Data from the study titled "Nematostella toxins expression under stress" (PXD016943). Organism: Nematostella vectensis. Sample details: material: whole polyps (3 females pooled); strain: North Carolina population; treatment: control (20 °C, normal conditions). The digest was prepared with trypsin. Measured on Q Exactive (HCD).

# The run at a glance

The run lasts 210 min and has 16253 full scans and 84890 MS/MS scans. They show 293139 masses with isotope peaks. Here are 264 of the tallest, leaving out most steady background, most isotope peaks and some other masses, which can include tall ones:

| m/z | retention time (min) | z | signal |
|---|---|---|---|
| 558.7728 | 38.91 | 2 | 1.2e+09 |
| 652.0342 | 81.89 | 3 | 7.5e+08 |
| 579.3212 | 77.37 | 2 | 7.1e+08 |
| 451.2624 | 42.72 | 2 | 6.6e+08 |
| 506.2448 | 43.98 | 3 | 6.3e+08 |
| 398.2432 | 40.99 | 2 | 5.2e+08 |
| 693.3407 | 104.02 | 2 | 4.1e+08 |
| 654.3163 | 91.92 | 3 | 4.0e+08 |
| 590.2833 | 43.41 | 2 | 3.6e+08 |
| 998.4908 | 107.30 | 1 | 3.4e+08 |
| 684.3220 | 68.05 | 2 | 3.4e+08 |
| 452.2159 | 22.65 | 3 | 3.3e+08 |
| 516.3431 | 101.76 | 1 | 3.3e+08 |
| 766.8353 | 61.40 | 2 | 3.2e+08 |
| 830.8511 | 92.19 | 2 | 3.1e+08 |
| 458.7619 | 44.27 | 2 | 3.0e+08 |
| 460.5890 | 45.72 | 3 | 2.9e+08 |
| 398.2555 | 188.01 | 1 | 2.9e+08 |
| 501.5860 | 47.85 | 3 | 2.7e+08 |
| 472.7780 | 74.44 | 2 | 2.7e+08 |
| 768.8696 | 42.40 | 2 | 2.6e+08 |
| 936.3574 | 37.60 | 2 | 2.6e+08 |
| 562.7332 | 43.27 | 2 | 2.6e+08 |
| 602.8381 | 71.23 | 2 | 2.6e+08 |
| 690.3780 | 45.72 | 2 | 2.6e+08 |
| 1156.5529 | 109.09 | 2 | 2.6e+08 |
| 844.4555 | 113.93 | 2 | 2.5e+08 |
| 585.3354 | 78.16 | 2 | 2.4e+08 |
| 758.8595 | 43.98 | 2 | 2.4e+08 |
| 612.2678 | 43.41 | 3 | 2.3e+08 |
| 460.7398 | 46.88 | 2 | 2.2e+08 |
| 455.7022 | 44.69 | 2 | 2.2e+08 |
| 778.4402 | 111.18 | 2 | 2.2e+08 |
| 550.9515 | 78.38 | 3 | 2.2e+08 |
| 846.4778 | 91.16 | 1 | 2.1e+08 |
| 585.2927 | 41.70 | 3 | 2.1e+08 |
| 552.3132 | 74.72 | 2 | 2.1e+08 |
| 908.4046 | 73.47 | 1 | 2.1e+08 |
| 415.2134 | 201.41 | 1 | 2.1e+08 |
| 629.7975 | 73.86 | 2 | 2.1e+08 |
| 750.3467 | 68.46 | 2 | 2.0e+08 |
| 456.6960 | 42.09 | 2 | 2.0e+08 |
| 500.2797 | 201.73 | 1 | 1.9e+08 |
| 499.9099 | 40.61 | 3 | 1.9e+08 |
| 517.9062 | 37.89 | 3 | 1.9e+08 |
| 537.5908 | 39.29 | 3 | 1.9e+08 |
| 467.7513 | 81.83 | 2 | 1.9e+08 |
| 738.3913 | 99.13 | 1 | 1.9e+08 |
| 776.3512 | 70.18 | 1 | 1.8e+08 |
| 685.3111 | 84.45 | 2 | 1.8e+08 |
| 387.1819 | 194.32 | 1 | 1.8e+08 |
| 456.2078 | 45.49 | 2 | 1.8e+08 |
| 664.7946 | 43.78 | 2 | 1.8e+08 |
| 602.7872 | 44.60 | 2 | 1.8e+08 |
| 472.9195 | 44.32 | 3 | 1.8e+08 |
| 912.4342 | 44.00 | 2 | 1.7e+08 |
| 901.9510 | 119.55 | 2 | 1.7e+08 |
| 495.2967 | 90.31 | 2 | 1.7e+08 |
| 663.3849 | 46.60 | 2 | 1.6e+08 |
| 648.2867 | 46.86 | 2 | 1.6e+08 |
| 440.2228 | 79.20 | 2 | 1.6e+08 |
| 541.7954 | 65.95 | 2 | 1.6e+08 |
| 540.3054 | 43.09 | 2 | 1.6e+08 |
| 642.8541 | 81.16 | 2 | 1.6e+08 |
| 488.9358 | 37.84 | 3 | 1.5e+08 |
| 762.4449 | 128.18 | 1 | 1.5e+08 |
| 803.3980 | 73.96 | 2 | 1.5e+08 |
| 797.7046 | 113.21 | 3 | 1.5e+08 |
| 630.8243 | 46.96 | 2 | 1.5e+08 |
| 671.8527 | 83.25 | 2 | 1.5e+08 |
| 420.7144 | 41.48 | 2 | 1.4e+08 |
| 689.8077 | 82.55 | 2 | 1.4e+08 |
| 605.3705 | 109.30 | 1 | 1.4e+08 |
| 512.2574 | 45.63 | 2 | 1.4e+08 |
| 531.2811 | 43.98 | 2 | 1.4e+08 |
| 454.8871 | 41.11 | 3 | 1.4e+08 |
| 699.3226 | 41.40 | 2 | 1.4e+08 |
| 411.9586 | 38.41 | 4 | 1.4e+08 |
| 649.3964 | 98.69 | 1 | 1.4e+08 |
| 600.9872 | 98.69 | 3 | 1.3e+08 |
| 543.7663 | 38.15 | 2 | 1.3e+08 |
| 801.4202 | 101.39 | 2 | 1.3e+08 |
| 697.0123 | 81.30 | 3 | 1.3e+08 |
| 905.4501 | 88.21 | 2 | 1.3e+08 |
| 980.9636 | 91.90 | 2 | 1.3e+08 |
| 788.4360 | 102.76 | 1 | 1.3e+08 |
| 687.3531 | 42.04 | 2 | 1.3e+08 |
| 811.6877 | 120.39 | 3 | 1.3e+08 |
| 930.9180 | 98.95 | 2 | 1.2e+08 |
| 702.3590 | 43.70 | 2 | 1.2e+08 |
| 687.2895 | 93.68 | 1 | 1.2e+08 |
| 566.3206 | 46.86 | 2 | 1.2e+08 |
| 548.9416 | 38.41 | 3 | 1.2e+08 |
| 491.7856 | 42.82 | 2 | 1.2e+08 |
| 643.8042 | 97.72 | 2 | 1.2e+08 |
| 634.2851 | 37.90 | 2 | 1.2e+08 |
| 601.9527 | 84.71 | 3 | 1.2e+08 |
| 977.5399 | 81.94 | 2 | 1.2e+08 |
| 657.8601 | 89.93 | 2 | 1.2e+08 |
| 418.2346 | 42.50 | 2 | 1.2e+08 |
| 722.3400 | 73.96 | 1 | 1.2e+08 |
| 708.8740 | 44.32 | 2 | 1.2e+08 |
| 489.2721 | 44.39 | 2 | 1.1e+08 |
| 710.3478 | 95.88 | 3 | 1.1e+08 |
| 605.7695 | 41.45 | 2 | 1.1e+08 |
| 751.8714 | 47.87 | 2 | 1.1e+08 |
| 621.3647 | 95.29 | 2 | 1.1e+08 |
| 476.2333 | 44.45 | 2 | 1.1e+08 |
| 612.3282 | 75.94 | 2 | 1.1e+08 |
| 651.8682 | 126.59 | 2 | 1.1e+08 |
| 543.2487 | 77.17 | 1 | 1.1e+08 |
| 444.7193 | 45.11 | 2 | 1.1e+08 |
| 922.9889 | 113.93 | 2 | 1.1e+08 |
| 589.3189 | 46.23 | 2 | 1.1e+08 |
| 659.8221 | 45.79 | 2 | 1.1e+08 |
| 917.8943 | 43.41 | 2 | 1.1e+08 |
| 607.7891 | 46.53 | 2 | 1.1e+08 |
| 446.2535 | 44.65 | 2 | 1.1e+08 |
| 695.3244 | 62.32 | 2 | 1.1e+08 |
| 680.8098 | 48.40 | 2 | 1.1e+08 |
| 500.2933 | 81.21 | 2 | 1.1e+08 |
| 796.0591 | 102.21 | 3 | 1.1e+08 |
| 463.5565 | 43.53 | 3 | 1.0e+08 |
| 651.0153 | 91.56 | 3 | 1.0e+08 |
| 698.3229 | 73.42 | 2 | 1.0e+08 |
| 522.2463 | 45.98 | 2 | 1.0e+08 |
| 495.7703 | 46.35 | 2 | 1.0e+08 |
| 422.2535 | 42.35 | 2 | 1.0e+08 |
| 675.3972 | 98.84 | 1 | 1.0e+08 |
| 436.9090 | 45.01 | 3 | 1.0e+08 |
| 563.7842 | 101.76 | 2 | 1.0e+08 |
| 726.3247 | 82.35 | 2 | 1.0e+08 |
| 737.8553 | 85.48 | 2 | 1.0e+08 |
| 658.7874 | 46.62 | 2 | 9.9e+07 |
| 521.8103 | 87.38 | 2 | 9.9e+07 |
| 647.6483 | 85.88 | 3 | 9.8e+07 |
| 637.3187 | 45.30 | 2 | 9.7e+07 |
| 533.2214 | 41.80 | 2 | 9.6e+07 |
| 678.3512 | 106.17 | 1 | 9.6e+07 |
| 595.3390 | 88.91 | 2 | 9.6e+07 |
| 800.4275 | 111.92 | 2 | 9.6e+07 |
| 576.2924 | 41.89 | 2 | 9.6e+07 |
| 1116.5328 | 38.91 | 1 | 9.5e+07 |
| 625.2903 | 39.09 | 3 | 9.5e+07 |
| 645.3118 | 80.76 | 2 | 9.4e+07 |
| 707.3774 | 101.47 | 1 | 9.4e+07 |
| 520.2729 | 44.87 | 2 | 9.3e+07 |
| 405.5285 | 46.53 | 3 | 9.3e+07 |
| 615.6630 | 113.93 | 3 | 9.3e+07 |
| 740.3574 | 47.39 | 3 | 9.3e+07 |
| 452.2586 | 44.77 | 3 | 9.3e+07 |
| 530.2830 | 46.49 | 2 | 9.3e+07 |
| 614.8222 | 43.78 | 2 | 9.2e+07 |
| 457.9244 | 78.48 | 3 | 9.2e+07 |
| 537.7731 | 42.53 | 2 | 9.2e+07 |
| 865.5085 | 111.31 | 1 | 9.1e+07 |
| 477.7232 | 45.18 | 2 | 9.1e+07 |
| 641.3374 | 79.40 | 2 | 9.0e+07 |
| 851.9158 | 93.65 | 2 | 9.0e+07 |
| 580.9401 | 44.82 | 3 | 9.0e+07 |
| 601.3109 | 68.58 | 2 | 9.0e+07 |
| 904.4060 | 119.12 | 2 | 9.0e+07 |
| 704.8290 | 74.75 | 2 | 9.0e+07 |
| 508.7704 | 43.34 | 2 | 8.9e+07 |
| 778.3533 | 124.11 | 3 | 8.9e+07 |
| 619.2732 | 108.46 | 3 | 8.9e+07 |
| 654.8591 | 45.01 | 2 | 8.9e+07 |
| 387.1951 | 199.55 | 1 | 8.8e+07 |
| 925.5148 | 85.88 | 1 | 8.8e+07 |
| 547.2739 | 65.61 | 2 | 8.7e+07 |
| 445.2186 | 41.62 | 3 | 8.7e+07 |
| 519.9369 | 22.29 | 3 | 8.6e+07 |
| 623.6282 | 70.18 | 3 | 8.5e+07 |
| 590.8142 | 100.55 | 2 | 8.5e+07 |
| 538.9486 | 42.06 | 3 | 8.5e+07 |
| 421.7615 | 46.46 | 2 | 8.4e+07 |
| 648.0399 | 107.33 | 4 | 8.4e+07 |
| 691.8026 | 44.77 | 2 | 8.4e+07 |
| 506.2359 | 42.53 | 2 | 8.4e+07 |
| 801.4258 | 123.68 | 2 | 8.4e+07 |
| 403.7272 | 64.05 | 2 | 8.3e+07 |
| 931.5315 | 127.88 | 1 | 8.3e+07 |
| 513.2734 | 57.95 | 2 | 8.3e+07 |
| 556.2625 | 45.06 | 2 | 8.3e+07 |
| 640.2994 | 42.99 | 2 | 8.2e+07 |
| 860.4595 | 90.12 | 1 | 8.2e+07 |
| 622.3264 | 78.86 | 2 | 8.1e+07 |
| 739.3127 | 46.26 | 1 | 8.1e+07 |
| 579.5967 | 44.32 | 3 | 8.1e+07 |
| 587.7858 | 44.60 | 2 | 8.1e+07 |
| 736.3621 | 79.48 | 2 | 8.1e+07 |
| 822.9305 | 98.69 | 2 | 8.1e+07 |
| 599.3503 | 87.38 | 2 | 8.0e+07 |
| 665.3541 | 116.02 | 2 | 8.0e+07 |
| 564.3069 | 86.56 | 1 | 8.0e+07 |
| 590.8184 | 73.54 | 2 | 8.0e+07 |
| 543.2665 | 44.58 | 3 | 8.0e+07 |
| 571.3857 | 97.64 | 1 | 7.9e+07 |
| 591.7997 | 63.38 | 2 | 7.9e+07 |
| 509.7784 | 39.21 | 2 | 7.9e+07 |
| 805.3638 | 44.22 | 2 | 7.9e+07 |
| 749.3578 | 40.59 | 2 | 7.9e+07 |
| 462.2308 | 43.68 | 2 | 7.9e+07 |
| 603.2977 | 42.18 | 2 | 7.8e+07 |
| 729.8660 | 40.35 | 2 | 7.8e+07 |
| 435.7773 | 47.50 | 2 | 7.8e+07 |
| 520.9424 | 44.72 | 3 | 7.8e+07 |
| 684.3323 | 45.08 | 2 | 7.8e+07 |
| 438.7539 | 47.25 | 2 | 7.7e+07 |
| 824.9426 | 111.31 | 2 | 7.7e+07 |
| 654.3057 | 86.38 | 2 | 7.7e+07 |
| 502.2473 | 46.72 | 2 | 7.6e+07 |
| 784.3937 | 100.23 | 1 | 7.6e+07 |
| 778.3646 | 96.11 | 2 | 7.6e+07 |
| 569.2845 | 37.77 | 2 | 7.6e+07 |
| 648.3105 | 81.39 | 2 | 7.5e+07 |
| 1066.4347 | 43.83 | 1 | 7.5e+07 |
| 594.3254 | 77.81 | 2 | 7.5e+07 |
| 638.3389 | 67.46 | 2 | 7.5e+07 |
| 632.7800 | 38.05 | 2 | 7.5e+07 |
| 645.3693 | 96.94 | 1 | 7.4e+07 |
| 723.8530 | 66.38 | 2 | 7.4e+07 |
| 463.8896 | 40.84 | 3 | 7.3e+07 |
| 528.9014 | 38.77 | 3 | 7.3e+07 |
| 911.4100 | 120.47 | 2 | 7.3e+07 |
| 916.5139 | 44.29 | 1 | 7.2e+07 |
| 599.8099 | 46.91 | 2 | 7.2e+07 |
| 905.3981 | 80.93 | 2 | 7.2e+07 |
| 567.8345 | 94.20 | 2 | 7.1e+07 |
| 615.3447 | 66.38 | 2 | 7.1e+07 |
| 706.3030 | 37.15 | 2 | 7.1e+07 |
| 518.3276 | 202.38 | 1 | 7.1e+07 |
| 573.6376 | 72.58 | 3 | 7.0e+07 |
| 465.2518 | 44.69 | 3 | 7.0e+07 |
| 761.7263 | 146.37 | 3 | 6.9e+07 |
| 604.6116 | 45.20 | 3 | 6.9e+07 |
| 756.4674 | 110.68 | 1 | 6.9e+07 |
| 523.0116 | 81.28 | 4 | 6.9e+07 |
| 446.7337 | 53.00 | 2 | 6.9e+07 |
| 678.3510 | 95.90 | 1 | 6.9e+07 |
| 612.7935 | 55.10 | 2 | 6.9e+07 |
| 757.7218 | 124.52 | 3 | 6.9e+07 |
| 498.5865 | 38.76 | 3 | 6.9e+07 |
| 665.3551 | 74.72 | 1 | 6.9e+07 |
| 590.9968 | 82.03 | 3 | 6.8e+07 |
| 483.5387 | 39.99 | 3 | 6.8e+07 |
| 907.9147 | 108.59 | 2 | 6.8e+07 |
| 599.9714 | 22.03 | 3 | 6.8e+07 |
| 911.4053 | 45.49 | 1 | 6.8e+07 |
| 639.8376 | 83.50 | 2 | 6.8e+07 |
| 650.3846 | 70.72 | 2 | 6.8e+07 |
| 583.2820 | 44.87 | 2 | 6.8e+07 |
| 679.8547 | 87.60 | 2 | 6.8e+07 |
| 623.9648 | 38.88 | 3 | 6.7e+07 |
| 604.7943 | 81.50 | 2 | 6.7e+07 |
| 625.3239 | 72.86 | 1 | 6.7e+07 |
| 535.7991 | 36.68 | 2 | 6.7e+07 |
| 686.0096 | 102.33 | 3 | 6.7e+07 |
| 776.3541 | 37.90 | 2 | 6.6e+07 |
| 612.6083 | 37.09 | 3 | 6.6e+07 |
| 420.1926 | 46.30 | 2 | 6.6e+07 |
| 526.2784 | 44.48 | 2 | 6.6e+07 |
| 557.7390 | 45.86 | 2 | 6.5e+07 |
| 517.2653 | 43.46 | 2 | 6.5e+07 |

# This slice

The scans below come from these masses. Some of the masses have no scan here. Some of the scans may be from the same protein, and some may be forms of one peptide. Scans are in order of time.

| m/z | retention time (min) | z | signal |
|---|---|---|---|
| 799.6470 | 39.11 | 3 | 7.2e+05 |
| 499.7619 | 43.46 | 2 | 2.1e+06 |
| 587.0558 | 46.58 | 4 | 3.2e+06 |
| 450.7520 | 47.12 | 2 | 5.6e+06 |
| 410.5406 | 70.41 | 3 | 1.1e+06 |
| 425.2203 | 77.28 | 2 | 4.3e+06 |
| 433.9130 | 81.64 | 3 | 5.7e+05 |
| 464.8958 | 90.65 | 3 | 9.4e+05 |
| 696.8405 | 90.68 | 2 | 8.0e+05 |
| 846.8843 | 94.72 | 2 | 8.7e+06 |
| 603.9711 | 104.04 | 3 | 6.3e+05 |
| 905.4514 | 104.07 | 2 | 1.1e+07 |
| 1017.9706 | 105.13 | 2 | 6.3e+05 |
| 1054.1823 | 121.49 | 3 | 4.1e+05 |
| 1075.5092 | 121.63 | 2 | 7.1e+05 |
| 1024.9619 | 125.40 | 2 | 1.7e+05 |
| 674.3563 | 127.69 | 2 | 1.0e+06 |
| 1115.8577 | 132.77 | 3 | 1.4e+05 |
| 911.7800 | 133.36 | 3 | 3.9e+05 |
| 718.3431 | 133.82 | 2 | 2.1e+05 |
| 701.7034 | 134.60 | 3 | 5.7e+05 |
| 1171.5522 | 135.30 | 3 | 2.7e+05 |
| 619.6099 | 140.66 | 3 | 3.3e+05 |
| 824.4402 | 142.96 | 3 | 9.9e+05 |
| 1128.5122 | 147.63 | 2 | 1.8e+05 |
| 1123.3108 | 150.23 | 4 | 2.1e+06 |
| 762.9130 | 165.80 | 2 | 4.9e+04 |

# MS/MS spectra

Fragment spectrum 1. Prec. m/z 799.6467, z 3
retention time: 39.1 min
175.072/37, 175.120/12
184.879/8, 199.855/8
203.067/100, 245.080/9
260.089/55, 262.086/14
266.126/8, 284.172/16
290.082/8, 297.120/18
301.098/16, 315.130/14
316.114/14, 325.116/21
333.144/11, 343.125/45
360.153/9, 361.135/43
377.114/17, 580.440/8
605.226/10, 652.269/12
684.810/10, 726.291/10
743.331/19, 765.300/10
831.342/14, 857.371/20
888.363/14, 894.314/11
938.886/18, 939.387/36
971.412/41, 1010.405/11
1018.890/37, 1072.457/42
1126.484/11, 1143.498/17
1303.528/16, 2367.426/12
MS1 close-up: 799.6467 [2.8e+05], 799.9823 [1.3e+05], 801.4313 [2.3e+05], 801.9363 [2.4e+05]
Proposed peptides:
1. SDGTC(+57.02)TDIDEC(+57.02)ATNNGNC(+57.02)QHK, 99%
Source protein: EGF-like domain-containing protein (NEMVEDRAFT_v1g153141, A7TB74)
Matched peaks: 284.172 y(2) | 743.331 y(6) | 857.371 y(7) | 971.412 y(8) | 1072.457 y(9) | 1143.498 y(10) | 1303.528 y(11) | 652.269 y(11)²⁺ | 888.363 y(15)²⁺ | 938.886 y(16)²⁺ | 1018.890 y(17)²⁺ | 203.067 b(2) | 260.089 b(3) | 361.135 b(4) | 765.300 y(13)-H2O²⁺ | 343.125 b(4)-H2O | 175.072 a(2) | 333.144 a(4) | 245.080 internal DE | 262.086 internal TC(+57.02) | 266.126 internal QH | 290.082 internal EC(+57.02) | 377.114 internal C(+57.02)TD | 939.387 y(16)²⁺ M+1

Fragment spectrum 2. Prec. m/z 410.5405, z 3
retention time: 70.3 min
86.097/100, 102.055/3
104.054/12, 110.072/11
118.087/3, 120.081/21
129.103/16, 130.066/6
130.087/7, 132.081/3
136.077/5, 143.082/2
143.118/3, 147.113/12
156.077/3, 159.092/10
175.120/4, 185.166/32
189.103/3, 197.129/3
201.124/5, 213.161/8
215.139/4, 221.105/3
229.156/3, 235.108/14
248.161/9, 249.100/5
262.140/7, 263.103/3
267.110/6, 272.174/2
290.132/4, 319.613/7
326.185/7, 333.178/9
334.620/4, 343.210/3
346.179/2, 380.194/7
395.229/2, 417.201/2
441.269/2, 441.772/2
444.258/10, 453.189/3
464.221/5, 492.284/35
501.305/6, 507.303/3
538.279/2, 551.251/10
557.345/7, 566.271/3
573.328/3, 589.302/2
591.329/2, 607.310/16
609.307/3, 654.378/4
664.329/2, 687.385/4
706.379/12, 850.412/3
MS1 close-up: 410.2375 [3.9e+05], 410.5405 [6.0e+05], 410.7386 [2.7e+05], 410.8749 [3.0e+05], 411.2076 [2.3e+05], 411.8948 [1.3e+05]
Proposed peptides:
1. LEHWLSMADK, 99%
Source protein: phosphoenolpyruvate carboxykinase (GTP) (NEMVEDRAFT_v1g103590, A7S418)
Matched peaks: 147.113 y(1) | 262.140 y(2) | 333.178 y(3) | 464.221 y(4) | 551.251 y(5) | 664.329 y(6) | 850.412 y(7) | 380.194 b(3) | 566.271 b(4) | 129.103 y(1)-H2O | 130.087 y(1)-NH3 | 417.201 y(7)-NH3²⁺ | 215.139 a(2) | 538.279 a(4) | 453.189 internal EHW | 86.097 L/I immonium | 102.055 E immonium | 104.054 M immonium | 110.072 H immonium | 159.092 W immonium

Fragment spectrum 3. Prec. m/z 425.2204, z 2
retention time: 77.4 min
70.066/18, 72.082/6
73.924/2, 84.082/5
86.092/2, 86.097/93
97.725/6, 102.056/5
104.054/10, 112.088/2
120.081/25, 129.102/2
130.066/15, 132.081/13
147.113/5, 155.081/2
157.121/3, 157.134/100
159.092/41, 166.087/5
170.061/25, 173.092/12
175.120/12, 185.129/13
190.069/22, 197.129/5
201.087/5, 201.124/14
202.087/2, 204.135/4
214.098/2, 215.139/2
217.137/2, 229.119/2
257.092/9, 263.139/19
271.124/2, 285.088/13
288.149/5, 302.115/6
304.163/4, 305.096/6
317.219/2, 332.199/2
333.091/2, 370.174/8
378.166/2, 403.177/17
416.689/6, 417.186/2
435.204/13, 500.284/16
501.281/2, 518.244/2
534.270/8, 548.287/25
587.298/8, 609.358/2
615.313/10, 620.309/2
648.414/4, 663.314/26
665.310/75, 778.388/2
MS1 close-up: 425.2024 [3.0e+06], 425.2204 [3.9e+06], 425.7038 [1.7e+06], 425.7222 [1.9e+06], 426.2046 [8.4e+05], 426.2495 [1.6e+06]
Proposed peptides:
1. AIMRDPF, 99%
Source protein: phosphoenolpyruvate carboxykinase (GTP) (NEMVEDRAFT_v1g103590, A7S418)
Matched peaks: 166.087 y(1) | 263.139 y(2) | 378.166 y(3) | 534.270 y(4) | 665.310 y(5) | 778.388 y(6) | 185.129 b(2) | 587.298 b(5) | 157.134 a(2) | 288.149 internal MR | 403.177 internal MRD | 70.066 P immonium | 86.097 L/I immonium | 104.054 M immonium | 112.088 R-NH3 immonium | 120.081 F immonium

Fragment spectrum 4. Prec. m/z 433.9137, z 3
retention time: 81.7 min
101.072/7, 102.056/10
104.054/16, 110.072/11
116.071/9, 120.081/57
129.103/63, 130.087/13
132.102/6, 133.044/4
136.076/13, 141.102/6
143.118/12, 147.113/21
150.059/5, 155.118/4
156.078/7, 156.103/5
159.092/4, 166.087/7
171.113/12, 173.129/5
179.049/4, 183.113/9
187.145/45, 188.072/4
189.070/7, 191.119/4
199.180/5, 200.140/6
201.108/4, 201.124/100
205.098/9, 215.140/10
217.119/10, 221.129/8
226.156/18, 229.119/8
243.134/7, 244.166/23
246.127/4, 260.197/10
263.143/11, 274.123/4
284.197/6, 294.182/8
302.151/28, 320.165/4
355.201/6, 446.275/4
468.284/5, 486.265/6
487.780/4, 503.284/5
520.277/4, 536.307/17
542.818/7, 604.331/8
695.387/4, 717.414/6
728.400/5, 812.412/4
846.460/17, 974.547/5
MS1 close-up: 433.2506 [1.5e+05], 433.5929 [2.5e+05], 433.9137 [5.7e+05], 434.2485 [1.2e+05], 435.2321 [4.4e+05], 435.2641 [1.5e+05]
Proposed peptides:
1. DLPKEITNELK, 99%
Source protein: phosphoenolpyruvate carboxykinase (GTP) (NEMVEDRAFT_v1g103590, A7S418)
Matched peaks: 147.113 y(1) | 260.197 y(2) | 503.284 y(4) | 604.331 y(5) | 717.414 y(6) | 846.460 y(7) | 974.547 y(8) | 487.780 y(8)²⁺ | 536.307 y(9)²⁺ | 229.119 b(2) | 129.103 y(1)-H2O | 130.087 y(1)-NH3 | 201.124 a(2) | 355.201 internal PKE | 468.284 internal LPKE | 102.056 E immonium

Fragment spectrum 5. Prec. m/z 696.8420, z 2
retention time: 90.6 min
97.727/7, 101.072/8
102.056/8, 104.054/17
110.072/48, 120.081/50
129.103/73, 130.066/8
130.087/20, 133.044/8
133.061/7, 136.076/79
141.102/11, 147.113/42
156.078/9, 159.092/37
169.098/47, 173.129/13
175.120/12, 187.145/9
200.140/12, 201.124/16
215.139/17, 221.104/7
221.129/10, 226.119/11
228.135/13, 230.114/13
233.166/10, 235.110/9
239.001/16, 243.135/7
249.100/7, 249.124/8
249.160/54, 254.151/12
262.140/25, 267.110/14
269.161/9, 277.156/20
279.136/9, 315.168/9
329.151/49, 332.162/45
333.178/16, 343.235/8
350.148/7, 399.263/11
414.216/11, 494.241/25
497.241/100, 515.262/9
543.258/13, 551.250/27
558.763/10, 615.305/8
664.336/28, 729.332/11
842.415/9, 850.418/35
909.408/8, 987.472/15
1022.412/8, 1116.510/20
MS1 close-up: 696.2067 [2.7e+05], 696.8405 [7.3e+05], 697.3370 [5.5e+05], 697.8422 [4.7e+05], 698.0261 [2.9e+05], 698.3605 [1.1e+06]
Compared with scan 2, this peptide measures about 163.07 Da heavier. Recurring here: that scan's y(1), y(2), y(3), y(5), y(6) and y(7). Moved by the same mass: that scan's b(3) to 543.258 (b(4) here), b(4) to 729.332 (b(5) here).
Proposed peptides:
1. YLEHWLSMADK, 99%
Source protein: phosphoenolpyruvate carboxykinase (GTP) (NEMVEDRAFT_v1g103590, A7S418)
Matched peaks: 147.113 y(1) | 262.140 y(2) | 333.178 y(3) | 551.250 y(5) | 664.336 y(6) | 850.418 y(7) | 987.472 y(8) | 494.241 y(8)²⁺ | 1116.510 y(9) | 558.763 y(9)²⁺ | 615.305 y(10)²⁺ | 277.156 b(2) | 543.258 b(4) | 729.332 b(5) | 842.415 b(6) | 129.103 y(1)-H2O | 130.087 y(1)-NH3 | 315.168 y(3)-H2O | 249.160 a(2) | 515.262 a(4) | 173.129 internal LS-CO | 201.124 internal LS | 215.139 internal LE-CO | 243.135 internal LE | 249.100 internal EH-H2O | 267.110 internal EH | 332.162 internal LSM | 102.056 E immonium | 104.054 M immonium | 110.072 H immonium | 136.076 Y immonium | 159.092 W immonium

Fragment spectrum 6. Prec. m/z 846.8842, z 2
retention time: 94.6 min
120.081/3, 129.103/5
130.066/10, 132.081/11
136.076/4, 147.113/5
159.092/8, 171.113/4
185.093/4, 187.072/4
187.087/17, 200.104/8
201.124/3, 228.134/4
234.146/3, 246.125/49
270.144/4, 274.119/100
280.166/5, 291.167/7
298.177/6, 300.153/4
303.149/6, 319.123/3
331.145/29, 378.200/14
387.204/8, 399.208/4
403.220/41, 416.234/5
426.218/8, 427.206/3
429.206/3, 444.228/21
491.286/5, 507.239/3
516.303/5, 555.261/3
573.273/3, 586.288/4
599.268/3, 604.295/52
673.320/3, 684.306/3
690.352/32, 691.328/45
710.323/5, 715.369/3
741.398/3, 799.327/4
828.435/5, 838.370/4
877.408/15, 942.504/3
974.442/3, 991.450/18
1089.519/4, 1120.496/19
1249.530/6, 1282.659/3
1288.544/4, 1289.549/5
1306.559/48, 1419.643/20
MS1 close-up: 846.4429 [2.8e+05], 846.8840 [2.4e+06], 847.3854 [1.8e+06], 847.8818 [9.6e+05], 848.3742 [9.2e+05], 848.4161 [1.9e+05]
Proposed peptides:
1. SWLGEENWSPESGSK, 99%
Source protein: phosphoenolpyruvate carboxykinase (GTP) (NEMVEDRAFT_v1g103590, A7S418)
Matched peaks: 147.113 y(1) | 234.146 y(2) | 291.167 y(3) | 378.200 y(4) | 507.239 y(5) | 604.295 y(6) | 691.328 y(7) | 877.408 y(8) | 991.450 y(9) | 1120.496 y(10) | 1249.530 y(11) | 1306.559 y(12) | 1419.643 y(13) | 710.323 y(13)²⁺ | 274.119 b(2) | 387.204 b(3) | 444.228 b(4) | 573.273 b(5) | 129.103 y(1)-H2O | 586.288 y(6)-H2O | 673.320 y(7)-H2O | 1288.544 y(12)-H2O | 426.218 b(4)-H2O | 555.261 b(5)-H2O | 684.306 b(6)-H2O | 799.327 b(7)-NH3 | 246.125 a(2) | 416.234 a(4) | 838.370 p-NH3²⁺ | 171.113 internal LG | 185.093 internal SP | 187.072 internal GE | 159.092 W immonium | 1289.549 y(12)-H2O M+1

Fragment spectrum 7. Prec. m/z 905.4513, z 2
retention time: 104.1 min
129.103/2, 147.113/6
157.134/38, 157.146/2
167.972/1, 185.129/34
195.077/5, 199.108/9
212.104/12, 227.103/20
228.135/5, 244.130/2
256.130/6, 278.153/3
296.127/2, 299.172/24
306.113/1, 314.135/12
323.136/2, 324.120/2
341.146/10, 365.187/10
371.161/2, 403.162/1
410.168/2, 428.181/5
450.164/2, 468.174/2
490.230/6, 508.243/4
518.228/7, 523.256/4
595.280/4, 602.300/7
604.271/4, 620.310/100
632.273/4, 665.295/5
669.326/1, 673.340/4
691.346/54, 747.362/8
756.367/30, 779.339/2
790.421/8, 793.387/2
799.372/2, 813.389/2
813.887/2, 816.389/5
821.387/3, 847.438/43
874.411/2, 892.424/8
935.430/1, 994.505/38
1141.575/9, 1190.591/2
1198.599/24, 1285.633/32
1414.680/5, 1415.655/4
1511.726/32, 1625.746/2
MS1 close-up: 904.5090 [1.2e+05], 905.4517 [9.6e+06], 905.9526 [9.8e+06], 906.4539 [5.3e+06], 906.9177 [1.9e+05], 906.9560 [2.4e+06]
Proposed peptides:
1. AINPESGFFGVAPGTSMK, 99%
Source protein: phosphoenolpyruvate carboxykinase (GTP) (NEMVEDRAFT_v1g103590, A7S418)
Matched peaks: 147.113 y(1) | 278.153 y(2) | 365.187 y(3) | 523.256 y(5) | 620.310 y(6) | 691.346 y(7) | 790.421 y(8) | 847.438 y(9) | 994.505 y(10) | 1141.575 y(11) | 1198.599 y(12) | 1285.633 y(13) | 1414.680 y(14) | 1511.726 y(15) | 756.367 y(15)²⁺ | 813.389 y(16)²⁺ | 185.129 b(2) | 299.172 b(3) | 669.326 b(7) | 816.389 b(8) | 1190.591 b(12) | 129.103 y(1)-H2O | 602.300 y(6)-H2O | 673.340 y(7)-H2O | 747.362 y(15)-H2O²⁺ | 508.243 b(5)-NH3 | 595.280 b(6)-NH3 | 799.372 b(8)-NH3 | 157.134 a(2) | 199.108 internal PE-CO | 212.104 internal NP | 227.103 internal PE | 228.135 internal IN | 256.130 internal PGT | 296.127 internal PES-H2O | 314.135 internal PES | 323.136 internal NPE-H2O | 341.146 internal NPE | 371.161 internal PESG | 428.181 internal NPES | 518.228 internal PESGF | 665.295 internal PESGFF | 813.887 y(16)²⁺ M+1

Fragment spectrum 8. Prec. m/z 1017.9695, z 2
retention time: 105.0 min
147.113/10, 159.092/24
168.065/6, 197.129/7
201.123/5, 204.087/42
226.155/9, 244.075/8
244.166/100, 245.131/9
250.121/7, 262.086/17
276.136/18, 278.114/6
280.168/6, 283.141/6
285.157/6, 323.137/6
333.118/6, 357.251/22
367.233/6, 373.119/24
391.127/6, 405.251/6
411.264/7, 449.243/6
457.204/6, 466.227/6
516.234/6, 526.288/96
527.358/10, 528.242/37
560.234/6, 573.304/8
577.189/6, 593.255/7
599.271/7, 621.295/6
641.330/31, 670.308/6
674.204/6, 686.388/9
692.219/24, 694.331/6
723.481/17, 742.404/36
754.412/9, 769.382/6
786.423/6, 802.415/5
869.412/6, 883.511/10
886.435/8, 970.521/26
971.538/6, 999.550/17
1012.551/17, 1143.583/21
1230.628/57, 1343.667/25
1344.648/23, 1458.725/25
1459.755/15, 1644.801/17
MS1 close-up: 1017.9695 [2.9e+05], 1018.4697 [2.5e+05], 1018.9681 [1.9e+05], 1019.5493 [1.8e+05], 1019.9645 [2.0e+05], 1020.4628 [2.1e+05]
Proposed peptides:
1. C(+57.02)TEGEDISMEC(+57.02)PVGLIPK, 99%
Source protein: phosphoenolpyruvate carboxykinase (GTP) (NEMVEDRAFT_v1g103590, A7S418)
Matched peaks: 147.113 y(1) | 244.166 y(2) | 357.251 y(3) | 527.358 y(5) | 723.481 y(7) | 883.511 y(8) | 1012.551 y(9) | 1143.583 y(10) | 1230.628 y(11) | 1458.725 y(13) | 1644.801 y(15) | 262.086 b(2) | 391.127 b(3) | 577.189 b(5) | 692.219 b(6) | 226.155 y(2)-H2O | 244.075 b(2)-H2O | 373.119 b(3)-H2O | 674.204 b(6)-H2O | 367.233 internal PVGL

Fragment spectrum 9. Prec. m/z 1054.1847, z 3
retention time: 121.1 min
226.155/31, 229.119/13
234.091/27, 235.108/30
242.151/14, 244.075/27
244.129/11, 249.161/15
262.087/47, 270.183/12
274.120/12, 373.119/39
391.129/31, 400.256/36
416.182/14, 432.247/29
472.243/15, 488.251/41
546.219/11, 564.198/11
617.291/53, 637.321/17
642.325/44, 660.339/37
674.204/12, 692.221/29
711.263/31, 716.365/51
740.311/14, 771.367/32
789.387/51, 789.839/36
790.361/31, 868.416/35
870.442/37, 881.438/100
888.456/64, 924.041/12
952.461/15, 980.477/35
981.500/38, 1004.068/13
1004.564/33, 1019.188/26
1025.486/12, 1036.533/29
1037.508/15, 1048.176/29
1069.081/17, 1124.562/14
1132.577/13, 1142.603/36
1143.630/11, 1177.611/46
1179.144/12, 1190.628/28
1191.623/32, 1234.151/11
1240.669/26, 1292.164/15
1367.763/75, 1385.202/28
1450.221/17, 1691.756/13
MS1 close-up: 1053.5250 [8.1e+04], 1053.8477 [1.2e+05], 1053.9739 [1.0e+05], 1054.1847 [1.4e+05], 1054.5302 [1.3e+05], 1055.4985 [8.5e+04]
Proposed peptides:
1. C(+57.02)TEGEDISMEC(+57.02)PVGLIPKPGTLNLDGLDK at M+2, 90%
Source protein: phosphoenolpyruvate carboxykinase (GTP) (NEMVEDRAFT_v1g103590, A7S418)
Matched peaks: 432.247 y(4) | 1142.603 y(11) | 1367.763 y(13) | 924.041 y(18)²⁺ | 1004.068 y(19)²⁺ | 1177.611 y(22)²⁺ | 1234.151 y(23)²⁺ | 262.087 b(2) | 391.129 b(3) | 692.221 b(6) | 244.129 y(2)-H2O | 244.075 b(2)-H2O | 373.119 b(3)-H2O | 674.204 b(6)-H2O | 234.091 a(2) | 270.183 internal VGL | 1004.564 y(19)²⁺ M+1

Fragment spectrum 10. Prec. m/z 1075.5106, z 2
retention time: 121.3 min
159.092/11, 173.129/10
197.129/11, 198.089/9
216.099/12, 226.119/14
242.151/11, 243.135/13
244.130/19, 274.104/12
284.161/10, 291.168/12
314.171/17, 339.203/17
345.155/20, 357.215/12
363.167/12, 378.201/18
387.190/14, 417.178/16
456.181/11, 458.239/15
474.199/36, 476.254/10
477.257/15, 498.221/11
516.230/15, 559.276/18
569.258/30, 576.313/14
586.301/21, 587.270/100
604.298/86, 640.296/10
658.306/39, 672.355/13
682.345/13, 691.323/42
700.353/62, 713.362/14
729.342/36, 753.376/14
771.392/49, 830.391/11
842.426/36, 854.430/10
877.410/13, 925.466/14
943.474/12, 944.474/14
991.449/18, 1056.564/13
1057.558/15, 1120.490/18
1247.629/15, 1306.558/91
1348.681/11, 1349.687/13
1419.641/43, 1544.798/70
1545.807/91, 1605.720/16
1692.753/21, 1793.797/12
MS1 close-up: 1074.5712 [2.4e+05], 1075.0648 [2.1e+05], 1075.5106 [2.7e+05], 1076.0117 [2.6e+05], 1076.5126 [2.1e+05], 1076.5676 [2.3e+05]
Against scan 6, this peptide measures about 457.25 Da heavier. Recurring here: scan 6's y(4), y(6), y(7), y(8), y(9), y(10), y(12) and y(13).
Proposed peptides:
1. GVSITSWLGEENWSPESGSK, 99%
Source protein: phosphoenolpyruvate carboxykinase (GTP) (NEMVEDRAFT_v1g103590, A7S418)
Matched peaks: 291.168 y(3) | 378.201 y(4) | 604.298 y(6) | 691.323 y(7) | 877.410 y(8) | 991.449 y(9) | 1120.490 y(10) | 1306.558 y(12) | 1419.641 y(13) | 1605.720 y(14) | 1692.753 y(15) | 1793.797 y(16) | 244.130 b(3) | 357.215 b(4) | 587.270 y(6)-NH3 | 226.119 b(3)-H2O | 339.203 b(4)-H2O | 713.362 b(7)-H2O | 274.104 internal ESG | 159.092 W immonium

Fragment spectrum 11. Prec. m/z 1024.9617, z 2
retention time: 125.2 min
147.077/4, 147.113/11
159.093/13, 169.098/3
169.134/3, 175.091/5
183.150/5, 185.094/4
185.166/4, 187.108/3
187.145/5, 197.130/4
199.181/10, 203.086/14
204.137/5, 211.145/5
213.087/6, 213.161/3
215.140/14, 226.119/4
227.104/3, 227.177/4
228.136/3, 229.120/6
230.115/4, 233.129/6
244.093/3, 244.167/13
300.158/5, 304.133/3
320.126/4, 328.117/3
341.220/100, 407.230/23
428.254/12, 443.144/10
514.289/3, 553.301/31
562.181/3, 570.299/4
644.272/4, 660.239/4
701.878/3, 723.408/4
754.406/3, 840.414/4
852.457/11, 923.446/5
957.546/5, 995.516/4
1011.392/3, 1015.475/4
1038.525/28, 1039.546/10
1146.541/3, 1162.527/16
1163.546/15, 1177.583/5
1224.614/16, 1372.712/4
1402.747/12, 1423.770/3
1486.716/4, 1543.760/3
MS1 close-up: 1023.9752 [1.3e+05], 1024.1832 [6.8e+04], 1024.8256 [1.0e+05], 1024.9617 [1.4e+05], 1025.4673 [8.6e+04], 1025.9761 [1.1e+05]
Proposed peptides:
1. AMTSDGDFWWEGLPDPPK, 99%
Source protein: phosphoenolpyruvate carboxykinase (GTP) (NEMVEDRAFT_v1g103590, A7S418)
Matched peaks: 147.113 y(1) | 244.167 y(2) | 341.220 y(3) | 553.301 y(5) | 723.408 y(7) | 852.457 y(8) | 1038.525 y(9) | 1224.614 y(10) | 1486.716 y(12) | 203.086 b(2) | 304.133 b(3) | 1011.392 b(9) | 660.239 b(7)-H2O | 175.091 a(2) | 183.150 internal LP-CO | 185.094 internal PD-CO | 211.145 internal LP | 213.087 internal PD | 300.158 internal EGL | 320.126 internal GDF | 159.093 W immonium

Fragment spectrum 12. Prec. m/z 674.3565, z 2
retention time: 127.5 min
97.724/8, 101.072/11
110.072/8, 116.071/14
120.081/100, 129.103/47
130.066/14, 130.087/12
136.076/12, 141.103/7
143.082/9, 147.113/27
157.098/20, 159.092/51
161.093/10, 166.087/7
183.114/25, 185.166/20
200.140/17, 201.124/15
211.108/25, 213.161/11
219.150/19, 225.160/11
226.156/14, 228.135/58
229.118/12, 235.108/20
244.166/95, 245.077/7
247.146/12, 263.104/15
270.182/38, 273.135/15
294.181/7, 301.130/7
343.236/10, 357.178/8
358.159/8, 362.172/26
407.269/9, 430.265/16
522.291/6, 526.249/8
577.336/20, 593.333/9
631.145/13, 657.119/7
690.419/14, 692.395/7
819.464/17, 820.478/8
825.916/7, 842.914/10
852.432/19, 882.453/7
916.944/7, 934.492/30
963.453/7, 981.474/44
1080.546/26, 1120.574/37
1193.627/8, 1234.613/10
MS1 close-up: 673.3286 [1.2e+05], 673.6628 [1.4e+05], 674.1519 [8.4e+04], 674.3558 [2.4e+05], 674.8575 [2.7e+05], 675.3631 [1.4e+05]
Proposed peptides:
1. INWDELFSVPK, 99%
Source protein: phosphoenolpyruvate carboxykinase (GTP) (NEMVEDRAFT_v1g103590, A7S418)
Matched peaks: 147.113 y(1) | 244.166 y(2) | 343.236 y(3) | 430.265 y(4) | 577.336 y(5) | 690.419 y(6) | 819.464 y(7) | 934.492 y(8) | 1120.574 y(9) | 1234.613 y(10) | 228.135 b(2) | 129.103 y(1)-H2O | 130.087 y(1)-NH3 | 226.156 y(2)-H2O | 211.108 b(2)-NH3 | 200.140 a(2) | 235.108 internal FS | 245.077 internal DE | 273.135 internal NW-CO | 301.130 internal NW | 120.081 F immonium | 159.092 W immonium

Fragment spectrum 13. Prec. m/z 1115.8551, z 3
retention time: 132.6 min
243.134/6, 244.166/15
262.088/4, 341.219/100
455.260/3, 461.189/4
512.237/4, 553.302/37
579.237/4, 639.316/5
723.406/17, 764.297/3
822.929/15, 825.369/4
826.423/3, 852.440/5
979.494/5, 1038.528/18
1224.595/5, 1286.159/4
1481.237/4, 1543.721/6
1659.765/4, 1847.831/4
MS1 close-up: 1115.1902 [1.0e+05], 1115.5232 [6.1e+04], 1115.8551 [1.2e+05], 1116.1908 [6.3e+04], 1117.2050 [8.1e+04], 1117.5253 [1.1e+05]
Proposed peptides:
1. TC(+57.02)LKDTIFTNTAMTSDGDFWWEGLPDPPK at M+2, 65%
2. TC(+57.02)LKDTIFTN(+0.98)TAMTSDGDFWWEGLPDPPK at M+1, 25%
The 1 Da shift has two readings: isotope or deamidation.
Source protein: phosphoenolpyruvate carboxykinase (GTP) (NEMVEDRAFT_v1g103590, A7S418)
Matched peaks for the first candidate: 244.166 y(2) | 341.219 y(3) | 553.302 y(5) | 723.406 y(7) | 852.440 y(8) | 1038.528 y(9) | 1224.595 y(10) | 1543.721 y(13) | 262.088 b(2) | 979.494 b(8) | 243.134 b(4)-H2O²⁺ | 639.316 b(11)-H2O²⁺

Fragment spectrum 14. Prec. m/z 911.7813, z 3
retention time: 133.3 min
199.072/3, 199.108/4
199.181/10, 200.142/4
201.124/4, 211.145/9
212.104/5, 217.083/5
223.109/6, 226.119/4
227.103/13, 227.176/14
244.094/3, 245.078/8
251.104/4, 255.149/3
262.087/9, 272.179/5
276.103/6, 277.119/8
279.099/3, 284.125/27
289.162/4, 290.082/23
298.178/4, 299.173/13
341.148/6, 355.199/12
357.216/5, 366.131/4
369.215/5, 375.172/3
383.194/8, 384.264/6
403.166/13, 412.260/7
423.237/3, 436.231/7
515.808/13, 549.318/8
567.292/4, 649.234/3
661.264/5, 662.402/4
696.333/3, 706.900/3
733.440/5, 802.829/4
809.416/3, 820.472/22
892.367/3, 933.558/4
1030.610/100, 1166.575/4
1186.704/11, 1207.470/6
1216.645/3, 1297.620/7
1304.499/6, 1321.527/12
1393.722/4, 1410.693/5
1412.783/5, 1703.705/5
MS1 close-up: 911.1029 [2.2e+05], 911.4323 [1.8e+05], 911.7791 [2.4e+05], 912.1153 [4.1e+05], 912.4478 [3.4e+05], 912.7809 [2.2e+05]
Proposed peptides:
1. C(+57.02)EIMDKDWENPEGVPISAILFGGR, 99%
Source protein: phosphoenolpyruvate carboxykinase (GTP) (NEMVEDRAFT_v1g103590, A7S418)
Matched peaks: 289.162 y(3) | 436.231 y(4) | 549.318 y(5) | 662.402 y(6) | 733.440 y(7) | 820.472 y(8) | 933.558 y(9) | 1030.610 y(10) | 515.808 y(10)²⁺ | 1186.704 y(12) | 1412.783 y(14) | 706.900 y(14)²⁺ | 290.082 b(2) | 403.166 b(3) | 649.234 b(5) | 892.367 b(7) | 1207.470 b(9) | 1321.527 b(10) | 661.264 b(10)²⁺ | 802.829 b(13)²⁺ | 1703.705 b(14) | 1304.499 b(10)-NH3 | 262.087 a(2) | 375.172 a(3) | 199.108 internal PE-CO | 199.181 internal IL-CO | 201.124 internal IS | 211.145 internal PI | 212.104 internal NP | 227.103 internal PE | 227.176 internal IL | 244.094 internal EN | 284.125 internal PEG | 298.178 internal PIS | 341.148 internal ENP | 369.215 internal PISA | 383.194 internal PEGV

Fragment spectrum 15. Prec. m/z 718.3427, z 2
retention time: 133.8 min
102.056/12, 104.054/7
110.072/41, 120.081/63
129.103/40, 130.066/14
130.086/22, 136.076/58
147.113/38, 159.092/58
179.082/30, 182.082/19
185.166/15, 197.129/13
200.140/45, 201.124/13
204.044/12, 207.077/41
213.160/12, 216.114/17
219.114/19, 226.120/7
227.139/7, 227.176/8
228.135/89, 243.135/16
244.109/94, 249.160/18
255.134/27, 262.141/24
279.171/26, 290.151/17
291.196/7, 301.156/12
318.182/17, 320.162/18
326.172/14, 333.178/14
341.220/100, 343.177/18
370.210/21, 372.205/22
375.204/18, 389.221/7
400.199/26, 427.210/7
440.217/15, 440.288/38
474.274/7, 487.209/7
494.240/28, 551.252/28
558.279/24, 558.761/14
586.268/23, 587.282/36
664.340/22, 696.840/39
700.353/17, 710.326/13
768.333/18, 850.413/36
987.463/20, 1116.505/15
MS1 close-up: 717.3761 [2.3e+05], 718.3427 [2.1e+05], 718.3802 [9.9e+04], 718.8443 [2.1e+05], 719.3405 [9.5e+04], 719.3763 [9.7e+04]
Against scan 5, the neutral mass is about 43.00 Da heavier. Recurring here: scan 5's y(3), y(5), y(6), y(7), y(8), y(8)²⁺, y(9) and y(9)²⁺. Moved by the same mass: scan 5's b(2) to 320.162, b(4) to 586.268.
Proposed peptides:
1. (+43.01)-YLEHWLSMADK, 90%
Source protein: phosphoenolpyruvate carboxykinase (GTP) (NEMVEDRAFT_v1g103590, A7S418)
Matched peaks: 147.113 y(1) | 262.141 y(2) | 333.178 y(3) | 551.252 y(5) | 664.340 y(6) | 850.413 y(7) | 987.463 y(8) | 494.240 y(8)²⁺ | 1116.505 y(9) | 558.761 y(9)²⁺ | 207.077 b(1) | 320.162 b(2) | 586.268 b(4) | 129.103 y(1)-H2O | 130.086 y(1)-NH3 | 179.082 a(1) | 102.056 E immonium | 104.054 M immonium | 110.072 H immonium | 136.076 Y immonium | 159.092 W immonium

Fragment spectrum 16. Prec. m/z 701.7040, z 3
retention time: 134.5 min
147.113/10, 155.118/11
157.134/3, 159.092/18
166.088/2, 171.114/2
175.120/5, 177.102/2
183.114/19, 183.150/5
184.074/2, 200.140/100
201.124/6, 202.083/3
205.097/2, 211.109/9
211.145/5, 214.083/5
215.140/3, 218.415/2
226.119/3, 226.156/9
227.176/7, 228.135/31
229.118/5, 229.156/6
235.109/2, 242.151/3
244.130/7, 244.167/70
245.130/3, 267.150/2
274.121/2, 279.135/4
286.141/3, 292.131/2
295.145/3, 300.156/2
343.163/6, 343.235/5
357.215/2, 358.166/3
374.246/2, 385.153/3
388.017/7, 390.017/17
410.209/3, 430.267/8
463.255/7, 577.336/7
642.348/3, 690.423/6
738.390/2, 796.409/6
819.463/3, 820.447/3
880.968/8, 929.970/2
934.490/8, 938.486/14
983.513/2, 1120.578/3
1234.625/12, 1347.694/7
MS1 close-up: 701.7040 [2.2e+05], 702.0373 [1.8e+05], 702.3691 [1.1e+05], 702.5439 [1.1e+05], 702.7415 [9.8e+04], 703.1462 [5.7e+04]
Against scan 12, the neutral mass is about 755.39 Da heavier. Recurring here: scan 12's y(3), y(4), y(5), y(6), y(7), y(8), y(9) and y(10). Shifted by that mass: that scan's b(2) to 983.513 (b(9) here).
Proposed peptides:
1. NLDGLDKINWDELFSVPK, 99%
Source protein: phosphoenolpyruvate carboxykinase (GTP) (NEMVEDRAFT_v1g103590, A7S418)
Matched peaks: 147.113 y(1) | 244.167 y(2) | 343.235 y(3) | 430.267 y(4) | 577.336 y(5) | 690.423 y(6) | 819.463 y(7) | 934.490 y(8) | 1120.578 y(9) | 1234.625 y(10) | 1347.694 y(11) | 880.968 y(15)²⁺ | 938.486 y(16)²⁺ | 228.135 b(2) | 343.163 b(3) | 983.513 b(9) | 226.156 y(2)-H2O | 929.970 y(16)-NH3²⁺ | 211.109 b(2)-NH3 | 200.140 a(2) | 171.114 internal GL | 201.124 internal LD-CO | 229.118 internal LD | 235.109 internal FS | 244.130 internal DK | 286.141 internal LDG | 357.215 internal LDK | 159.092 W immonium

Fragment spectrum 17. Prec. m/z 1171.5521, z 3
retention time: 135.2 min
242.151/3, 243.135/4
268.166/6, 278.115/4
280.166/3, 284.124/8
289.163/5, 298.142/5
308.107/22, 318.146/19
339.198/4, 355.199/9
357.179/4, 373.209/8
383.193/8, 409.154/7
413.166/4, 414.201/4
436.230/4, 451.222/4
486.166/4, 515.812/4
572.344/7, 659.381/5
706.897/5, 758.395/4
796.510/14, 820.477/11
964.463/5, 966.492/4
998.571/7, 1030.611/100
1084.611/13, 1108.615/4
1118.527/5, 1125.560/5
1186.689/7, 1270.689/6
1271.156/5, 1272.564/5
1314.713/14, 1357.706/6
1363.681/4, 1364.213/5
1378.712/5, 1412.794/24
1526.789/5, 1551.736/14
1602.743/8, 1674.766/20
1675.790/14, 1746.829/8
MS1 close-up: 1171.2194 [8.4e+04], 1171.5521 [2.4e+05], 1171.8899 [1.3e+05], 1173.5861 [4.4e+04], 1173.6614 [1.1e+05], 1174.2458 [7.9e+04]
Proposed peptides:
1. FC(+57.02)TPSANC(+57.02)EIMDKDWENPEGVPISAILFGGR at M+2, 85%
Source protein: phosphoenolpyruvate carboxykinase (GTP) (NEMVEDRAFT_v1g103590, A7S418)
Matched peaks: 289.163 y(3) | 436.230 y(4) | 820.477 y(8) | 1030.611 y(10) | 515.812 y(10)²⁺ | 1186.689 y(12) | 1412.794 y(14) | 706.897 y(14)²⁺ | 1551.736 y(28)²⁺ | 308.107 b(2) | 409.154 b(3) | 1602.743 b(28)-H2O²⁺ | 243.135 internal EI | 284.124 internal PEG | 357.179 internal TPSA | 383.193 internal PEGV

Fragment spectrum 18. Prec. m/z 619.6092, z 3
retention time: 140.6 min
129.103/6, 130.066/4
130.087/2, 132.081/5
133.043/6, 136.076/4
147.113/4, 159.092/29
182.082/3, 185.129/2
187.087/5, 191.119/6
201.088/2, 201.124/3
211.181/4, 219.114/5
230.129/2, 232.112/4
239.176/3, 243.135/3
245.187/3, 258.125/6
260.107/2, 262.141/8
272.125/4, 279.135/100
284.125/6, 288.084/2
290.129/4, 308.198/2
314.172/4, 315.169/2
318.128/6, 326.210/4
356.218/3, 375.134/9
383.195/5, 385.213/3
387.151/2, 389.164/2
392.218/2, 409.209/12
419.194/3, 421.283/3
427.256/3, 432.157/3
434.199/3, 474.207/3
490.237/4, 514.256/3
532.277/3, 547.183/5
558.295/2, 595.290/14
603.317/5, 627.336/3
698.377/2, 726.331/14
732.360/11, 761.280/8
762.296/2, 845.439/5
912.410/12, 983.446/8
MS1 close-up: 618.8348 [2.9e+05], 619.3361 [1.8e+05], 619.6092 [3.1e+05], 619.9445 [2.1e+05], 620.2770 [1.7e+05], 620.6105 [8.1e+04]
Proposed peptides:
1. VDC(+57.02)VGDDIAWMWFDK, 99%
Source protein: phosphoenolpyruvate carboxykinase (GTP) (NEMVEDRAFT_v1g103590, A7S418)
Matched peaks: 147.113 y(1) | 262.141 y(2) | 409.209 y(3) | 595.290 y(4) | 726.331 y(5) | 912.410 y(6) | 983.446 y(7) | 375.134 b(3) | 474.207 b(4) | 761.280 b(7) | 129.103 y(1)-H2O | 130.087 y(1)-NH3 | 272.125 internal VGD | 288.084 internal GDD | 387.151 internal VGDD | 389.164 internal AWM | 432.157 internal DC(+57.02)VG | 133.043 C(cam) immonium | 159.092 W immonium

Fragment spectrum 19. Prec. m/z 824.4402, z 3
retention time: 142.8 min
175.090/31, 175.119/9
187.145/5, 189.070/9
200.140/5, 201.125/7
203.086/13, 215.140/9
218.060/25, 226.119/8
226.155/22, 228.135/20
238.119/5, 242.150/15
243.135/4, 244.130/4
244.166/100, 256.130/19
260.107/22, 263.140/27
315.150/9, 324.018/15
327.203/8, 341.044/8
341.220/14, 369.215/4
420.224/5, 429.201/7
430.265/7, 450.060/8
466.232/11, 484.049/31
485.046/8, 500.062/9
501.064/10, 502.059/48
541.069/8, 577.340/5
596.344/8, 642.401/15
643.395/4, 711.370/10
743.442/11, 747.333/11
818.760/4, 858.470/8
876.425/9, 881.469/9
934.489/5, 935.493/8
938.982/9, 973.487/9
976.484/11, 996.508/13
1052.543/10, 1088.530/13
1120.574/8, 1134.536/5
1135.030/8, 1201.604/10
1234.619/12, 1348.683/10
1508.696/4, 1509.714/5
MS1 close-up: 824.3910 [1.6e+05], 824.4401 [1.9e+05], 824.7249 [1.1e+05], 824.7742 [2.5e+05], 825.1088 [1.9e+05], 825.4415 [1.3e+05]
Relative to scan 16, the neutral mass is about 368.21 Da heavier. Recurring here: scan 16's y(2), y(4), y(5), y(8), y(9) and y(10). Shifted by that mass: that scan's b(2) to 596.344 (b(6) here), b(3) to 711.370 (b(7) here).
Proposed peptides:
1. PGTLNLDGLDKINWDELFSVPK, 99%
Source protein: phosphoenolpyruvate carboxykinase (GTP) (NEMVEDRAFT_v1g103590, A7S418)
Matched peaks: 244.166 y(2) | 430.265 y(4) | 577.340 y(5) | 934.489 y(8) | 1120.574 y(9) | 1234.619 y(10) | 256.130 b(3) | 369.215 b(4) | 596.344 b(6) | 711.370 b(7) | 881.469 b(9) | 996.508 b(10) | 226.155 y(2)-H2O | 238.119 b(3)-H2O | 466.232 b(5)-NH3 | 938.982 b(17)-H2O²⁺ | 228.135 a(3) | 341.220 a(4) | 818.760 p-NH3³⁺

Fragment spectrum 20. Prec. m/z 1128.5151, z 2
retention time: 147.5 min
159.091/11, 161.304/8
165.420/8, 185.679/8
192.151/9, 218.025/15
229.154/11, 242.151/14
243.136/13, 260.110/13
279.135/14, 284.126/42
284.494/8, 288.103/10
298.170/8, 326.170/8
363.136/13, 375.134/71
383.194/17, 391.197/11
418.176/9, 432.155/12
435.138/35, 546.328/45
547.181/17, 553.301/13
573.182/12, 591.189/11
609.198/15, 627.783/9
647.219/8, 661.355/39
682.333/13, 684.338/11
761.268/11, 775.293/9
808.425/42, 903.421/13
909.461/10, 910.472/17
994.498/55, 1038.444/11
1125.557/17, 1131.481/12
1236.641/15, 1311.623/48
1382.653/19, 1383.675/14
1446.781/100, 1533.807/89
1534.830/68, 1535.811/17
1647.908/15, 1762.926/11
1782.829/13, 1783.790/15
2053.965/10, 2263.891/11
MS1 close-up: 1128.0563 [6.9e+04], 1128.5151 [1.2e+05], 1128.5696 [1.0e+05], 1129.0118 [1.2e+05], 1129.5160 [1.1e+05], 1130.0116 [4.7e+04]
Against scan 18, the neutral mass is about 399.21 Da heavier. Recurring here: that scan's b(3) and b(7). Moved by the same mass: scan 18's y(1) to 546.328 (y(5) here), y(2) to 661.355 (y(6) here), y(3) to 808.425 (y(7) here), y(4) to 994.498 (y(8) here), y(5) to 1125.557 (y(9) here).
Proposed peptides:
1. VDC(+57.02)VGDDIAWMWFDKTGQL, 99%
Source protein: phosphoenolpyruvate carboxykinase (GTP) (NEMVEDRAFT_v1g103590, A7S418)
Matched peaks: 546.328 y(5) | 661.355 y(6) | 808.425 y(7) | 994.498 y(8) | 1125.557 y(9) | 1311.623 y(10) | 1382.653 y(11) | 1782.829 y(15) | 375.134 b(3) | 761.268 b(7) | 1131.481 b(10) | 242.151 y(2)-H2O | 243.136 y(2)-NH3 | 391.197 internal FDK | 432.155 internal DC(+57.02)VG | 159.091 W immonium

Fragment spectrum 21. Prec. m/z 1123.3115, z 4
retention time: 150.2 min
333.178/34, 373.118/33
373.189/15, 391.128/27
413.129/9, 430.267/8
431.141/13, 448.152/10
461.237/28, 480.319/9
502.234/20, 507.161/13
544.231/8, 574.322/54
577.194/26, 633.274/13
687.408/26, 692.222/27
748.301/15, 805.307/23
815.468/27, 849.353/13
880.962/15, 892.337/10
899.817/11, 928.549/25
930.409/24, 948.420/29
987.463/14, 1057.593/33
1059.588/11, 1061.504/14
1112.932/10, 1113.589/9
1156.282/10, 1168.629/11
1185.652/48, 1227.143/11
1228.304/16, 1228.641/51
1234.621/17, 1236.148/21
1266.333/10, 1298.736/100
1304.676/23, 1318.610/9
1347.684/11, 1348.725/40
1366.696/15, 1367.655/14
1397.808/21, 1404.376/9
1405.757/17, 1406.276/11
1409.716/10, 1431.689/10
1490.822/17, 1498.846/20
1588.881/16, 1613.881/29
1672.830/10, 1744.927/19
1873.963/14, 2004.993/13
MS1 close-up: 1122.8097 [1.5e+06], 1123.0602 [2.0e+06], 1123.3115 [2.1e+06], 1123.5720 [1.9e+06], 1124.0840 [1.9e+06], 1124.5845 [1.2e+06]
Proposed peptides:
1. C(+57.02)TEGEDISMEC(+57.02)PVGLIPKPGTLNLDGLDKINWDELFSVPK at M+3, 90%
Source protein: phosphoenolpyruvate carboxykinase (GTP) (NEMVEDRAFT_v1g103590, A7S418)
Matched peaks: 430.267 y(4) | 1234.621 y(10) | 880.962 y(15)²⁺ | 1236.148 y(22)²⁺ | 1348.725 y(24)²⁺ | 1228.304 y(33)³⁺ | 391.128 b(3) | 448.152 b(4) | 577.194 b(5) | 692.222 b(6) | 805.307 b(7) | 892.337 b(8) | 1227.143 y(22)-H2O²⁺ | 373.118 b(3)-H2O | 431.141 internal EGED | 480.319 internal PVGLI | 1228.641 y(33)³⁺ M+1

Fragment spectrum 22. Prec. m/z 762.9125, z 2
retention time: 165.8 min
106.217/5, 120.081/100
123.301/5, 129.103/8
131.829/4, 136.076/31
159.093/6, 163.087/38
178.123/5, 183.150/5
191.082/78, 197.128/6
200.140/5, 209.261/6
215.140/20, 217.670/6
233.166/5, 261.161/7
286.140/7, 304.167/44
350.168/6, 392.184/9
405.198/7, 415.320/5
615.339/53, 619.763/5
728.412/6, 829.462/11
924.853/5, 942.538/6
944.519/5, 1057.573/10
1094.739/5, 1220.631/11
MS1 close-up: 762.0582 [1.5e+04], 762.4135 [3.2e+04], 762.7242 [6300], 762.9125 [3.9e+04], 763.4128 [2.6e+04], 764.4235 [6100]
Proposed peptides: unidentified

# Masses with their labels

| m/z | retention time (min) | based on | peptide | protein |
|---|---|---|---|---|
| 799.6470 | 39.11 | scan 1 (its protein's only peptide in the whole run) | SDGTC(+57.02)TDIDEC(+57.02)ATNNGNC(+57.02)QHK | EGF-like domain-containing protein (A7TB74) (rests on one peptide) |
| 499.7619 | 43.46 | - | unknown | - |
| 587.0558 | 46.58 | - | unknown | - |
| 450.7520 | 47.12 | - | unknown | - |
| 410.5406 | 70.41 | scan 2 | LEHWLSMADK | phosphoenolpyruvate carboxykinase (GTP) (A7S418) |
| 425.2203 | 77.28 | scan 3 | AIMRDPF | phosphoenolpyruvate carboxykinase (GTP) (A7S418) |
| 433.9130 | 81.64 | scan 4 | DLPKEITNELK | phosphoenolpyruvate carboxykinase (GTP) (A7S418) |
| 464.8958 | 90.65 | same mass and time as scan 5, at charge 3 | YLEHWLSMADK | phosphoenolpyruvate carboxykinase (GTP) (A7S418) |
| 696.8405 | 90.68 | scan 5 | YLEHWLSMADK | phosphoenolpyruvate carboxykinase (GTP) (A7S418) |
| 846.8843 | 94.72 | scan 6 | SWLGEENWSPESGSK | phosphoenolpyruvate carboxykinase (GTP) (A7S418) |
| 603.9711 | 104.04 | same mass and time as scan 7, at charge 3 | AINPESGFFGVAPGTSMK | phosphoenolpyruvate carboxykinase (GTP) (A7S418) |
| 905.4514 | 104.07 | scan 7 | AINPESGFFGVAPGTSMK | phosphoenolpyruvate carboxykinase (GTP) (A7S418) |
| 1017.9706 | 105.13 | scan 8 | C(+57.02)TEGEDISMEC(+57.02)PVGLIPK | phosphoenolpyruvate carboxykinase (GTP) (A7S418) |
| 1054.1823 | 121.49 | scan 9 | C(+57.02)TEGEDISMEC(+57.02)PVGLIPKPGTLNLDGLDK at M+2 | phosphoenolpyruvate carboxykinase (GTP) (A7S418) |
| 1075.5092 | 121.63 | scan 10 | GVSITSWLGEENWSPESGSK | phosphoenolpyruvate carboxykinase (GTP) (A7S418) |
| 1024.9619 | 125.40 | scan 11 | AMTSDGDFWWEGLPDPPK | phosphoenolpyruvate carboxykinase (GTP) (A7S418) |
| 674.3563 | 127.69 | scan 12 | INWDELFSVPK | phosphoenolpyruvate carboxykinase (GTP) (A7S418) |
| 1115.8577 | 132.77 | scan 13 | TC(+57.02)LKDTIFTNTAMTSDGDFWWEGLPDPPK at M+2 (uncertain) | phosphoenolpyruvate carboxykinase (GTP) (A7S418) |
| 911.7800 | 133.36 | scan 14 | C(+57.02)EIMDKDWENPEGVPISAILFGGR | phosphoenolpyruvate carboxykinase (GTP) (A7S418) |
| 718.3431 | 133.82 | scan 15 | (+43.01)-YLEHWLSMADK | phosphoenolpyruvate carboxykinase (GTP) (A7S418) |
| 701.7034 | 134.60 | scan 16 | NLDGLDKINWDELFSVPK | phosphoenolpyruvate carboxykinase (GTP) (A7S418) |
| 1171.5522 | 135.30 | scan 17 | FC(+57.02)TPSANC(+57.02)EIMDKDWENPEGVPISAILFGGR at M+2 | phosphoenolpyruvate carboxykinase (GTP) (A7S418) |
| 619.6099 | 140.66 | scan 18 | VDC(+57.02)VGDDIAWMWFDK | phosphoenolpyruvate carboxykinase (GTP) (A7S418) |
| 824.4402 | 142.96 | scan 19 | PGTLNLDGLDKINWDELFSVPK | phosphoenolpyruvate carboxykinase (GTP) (A7S418) |
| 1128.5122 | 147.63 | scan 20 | VDC(+57.02)VGDDIAWMWFDKTGQL | phosphoenolpyruvate carboxykinase (GTP) (A7S418) |
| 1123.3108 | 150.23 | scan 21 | C(+57.02)TEGEDISMEC(+57.02)PVGLIPKPGTLNLDGLDKINWDELFSVPK at M+3 | phosphoenolpyruvate carboxykinase (GTP) (A7S418) |
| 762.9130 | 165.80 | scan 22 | unknown | - |

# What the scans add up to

- Scans 2, 3, 4, 5, 6, 7, 8, 9, 10, 11, 12, 13, 14, 15, 16, 17, 18, 19, 20 and 21: 19 peptides of phosphoenolpyruvate carboxykinase (GTP) (NEMVEDRAFT_v1g103590, A7S418). These scans cover residues 301-319, 321-338, 346-394, 402-432, 470-476, 489-499, 542-581 and 603-613 of its 622 residues.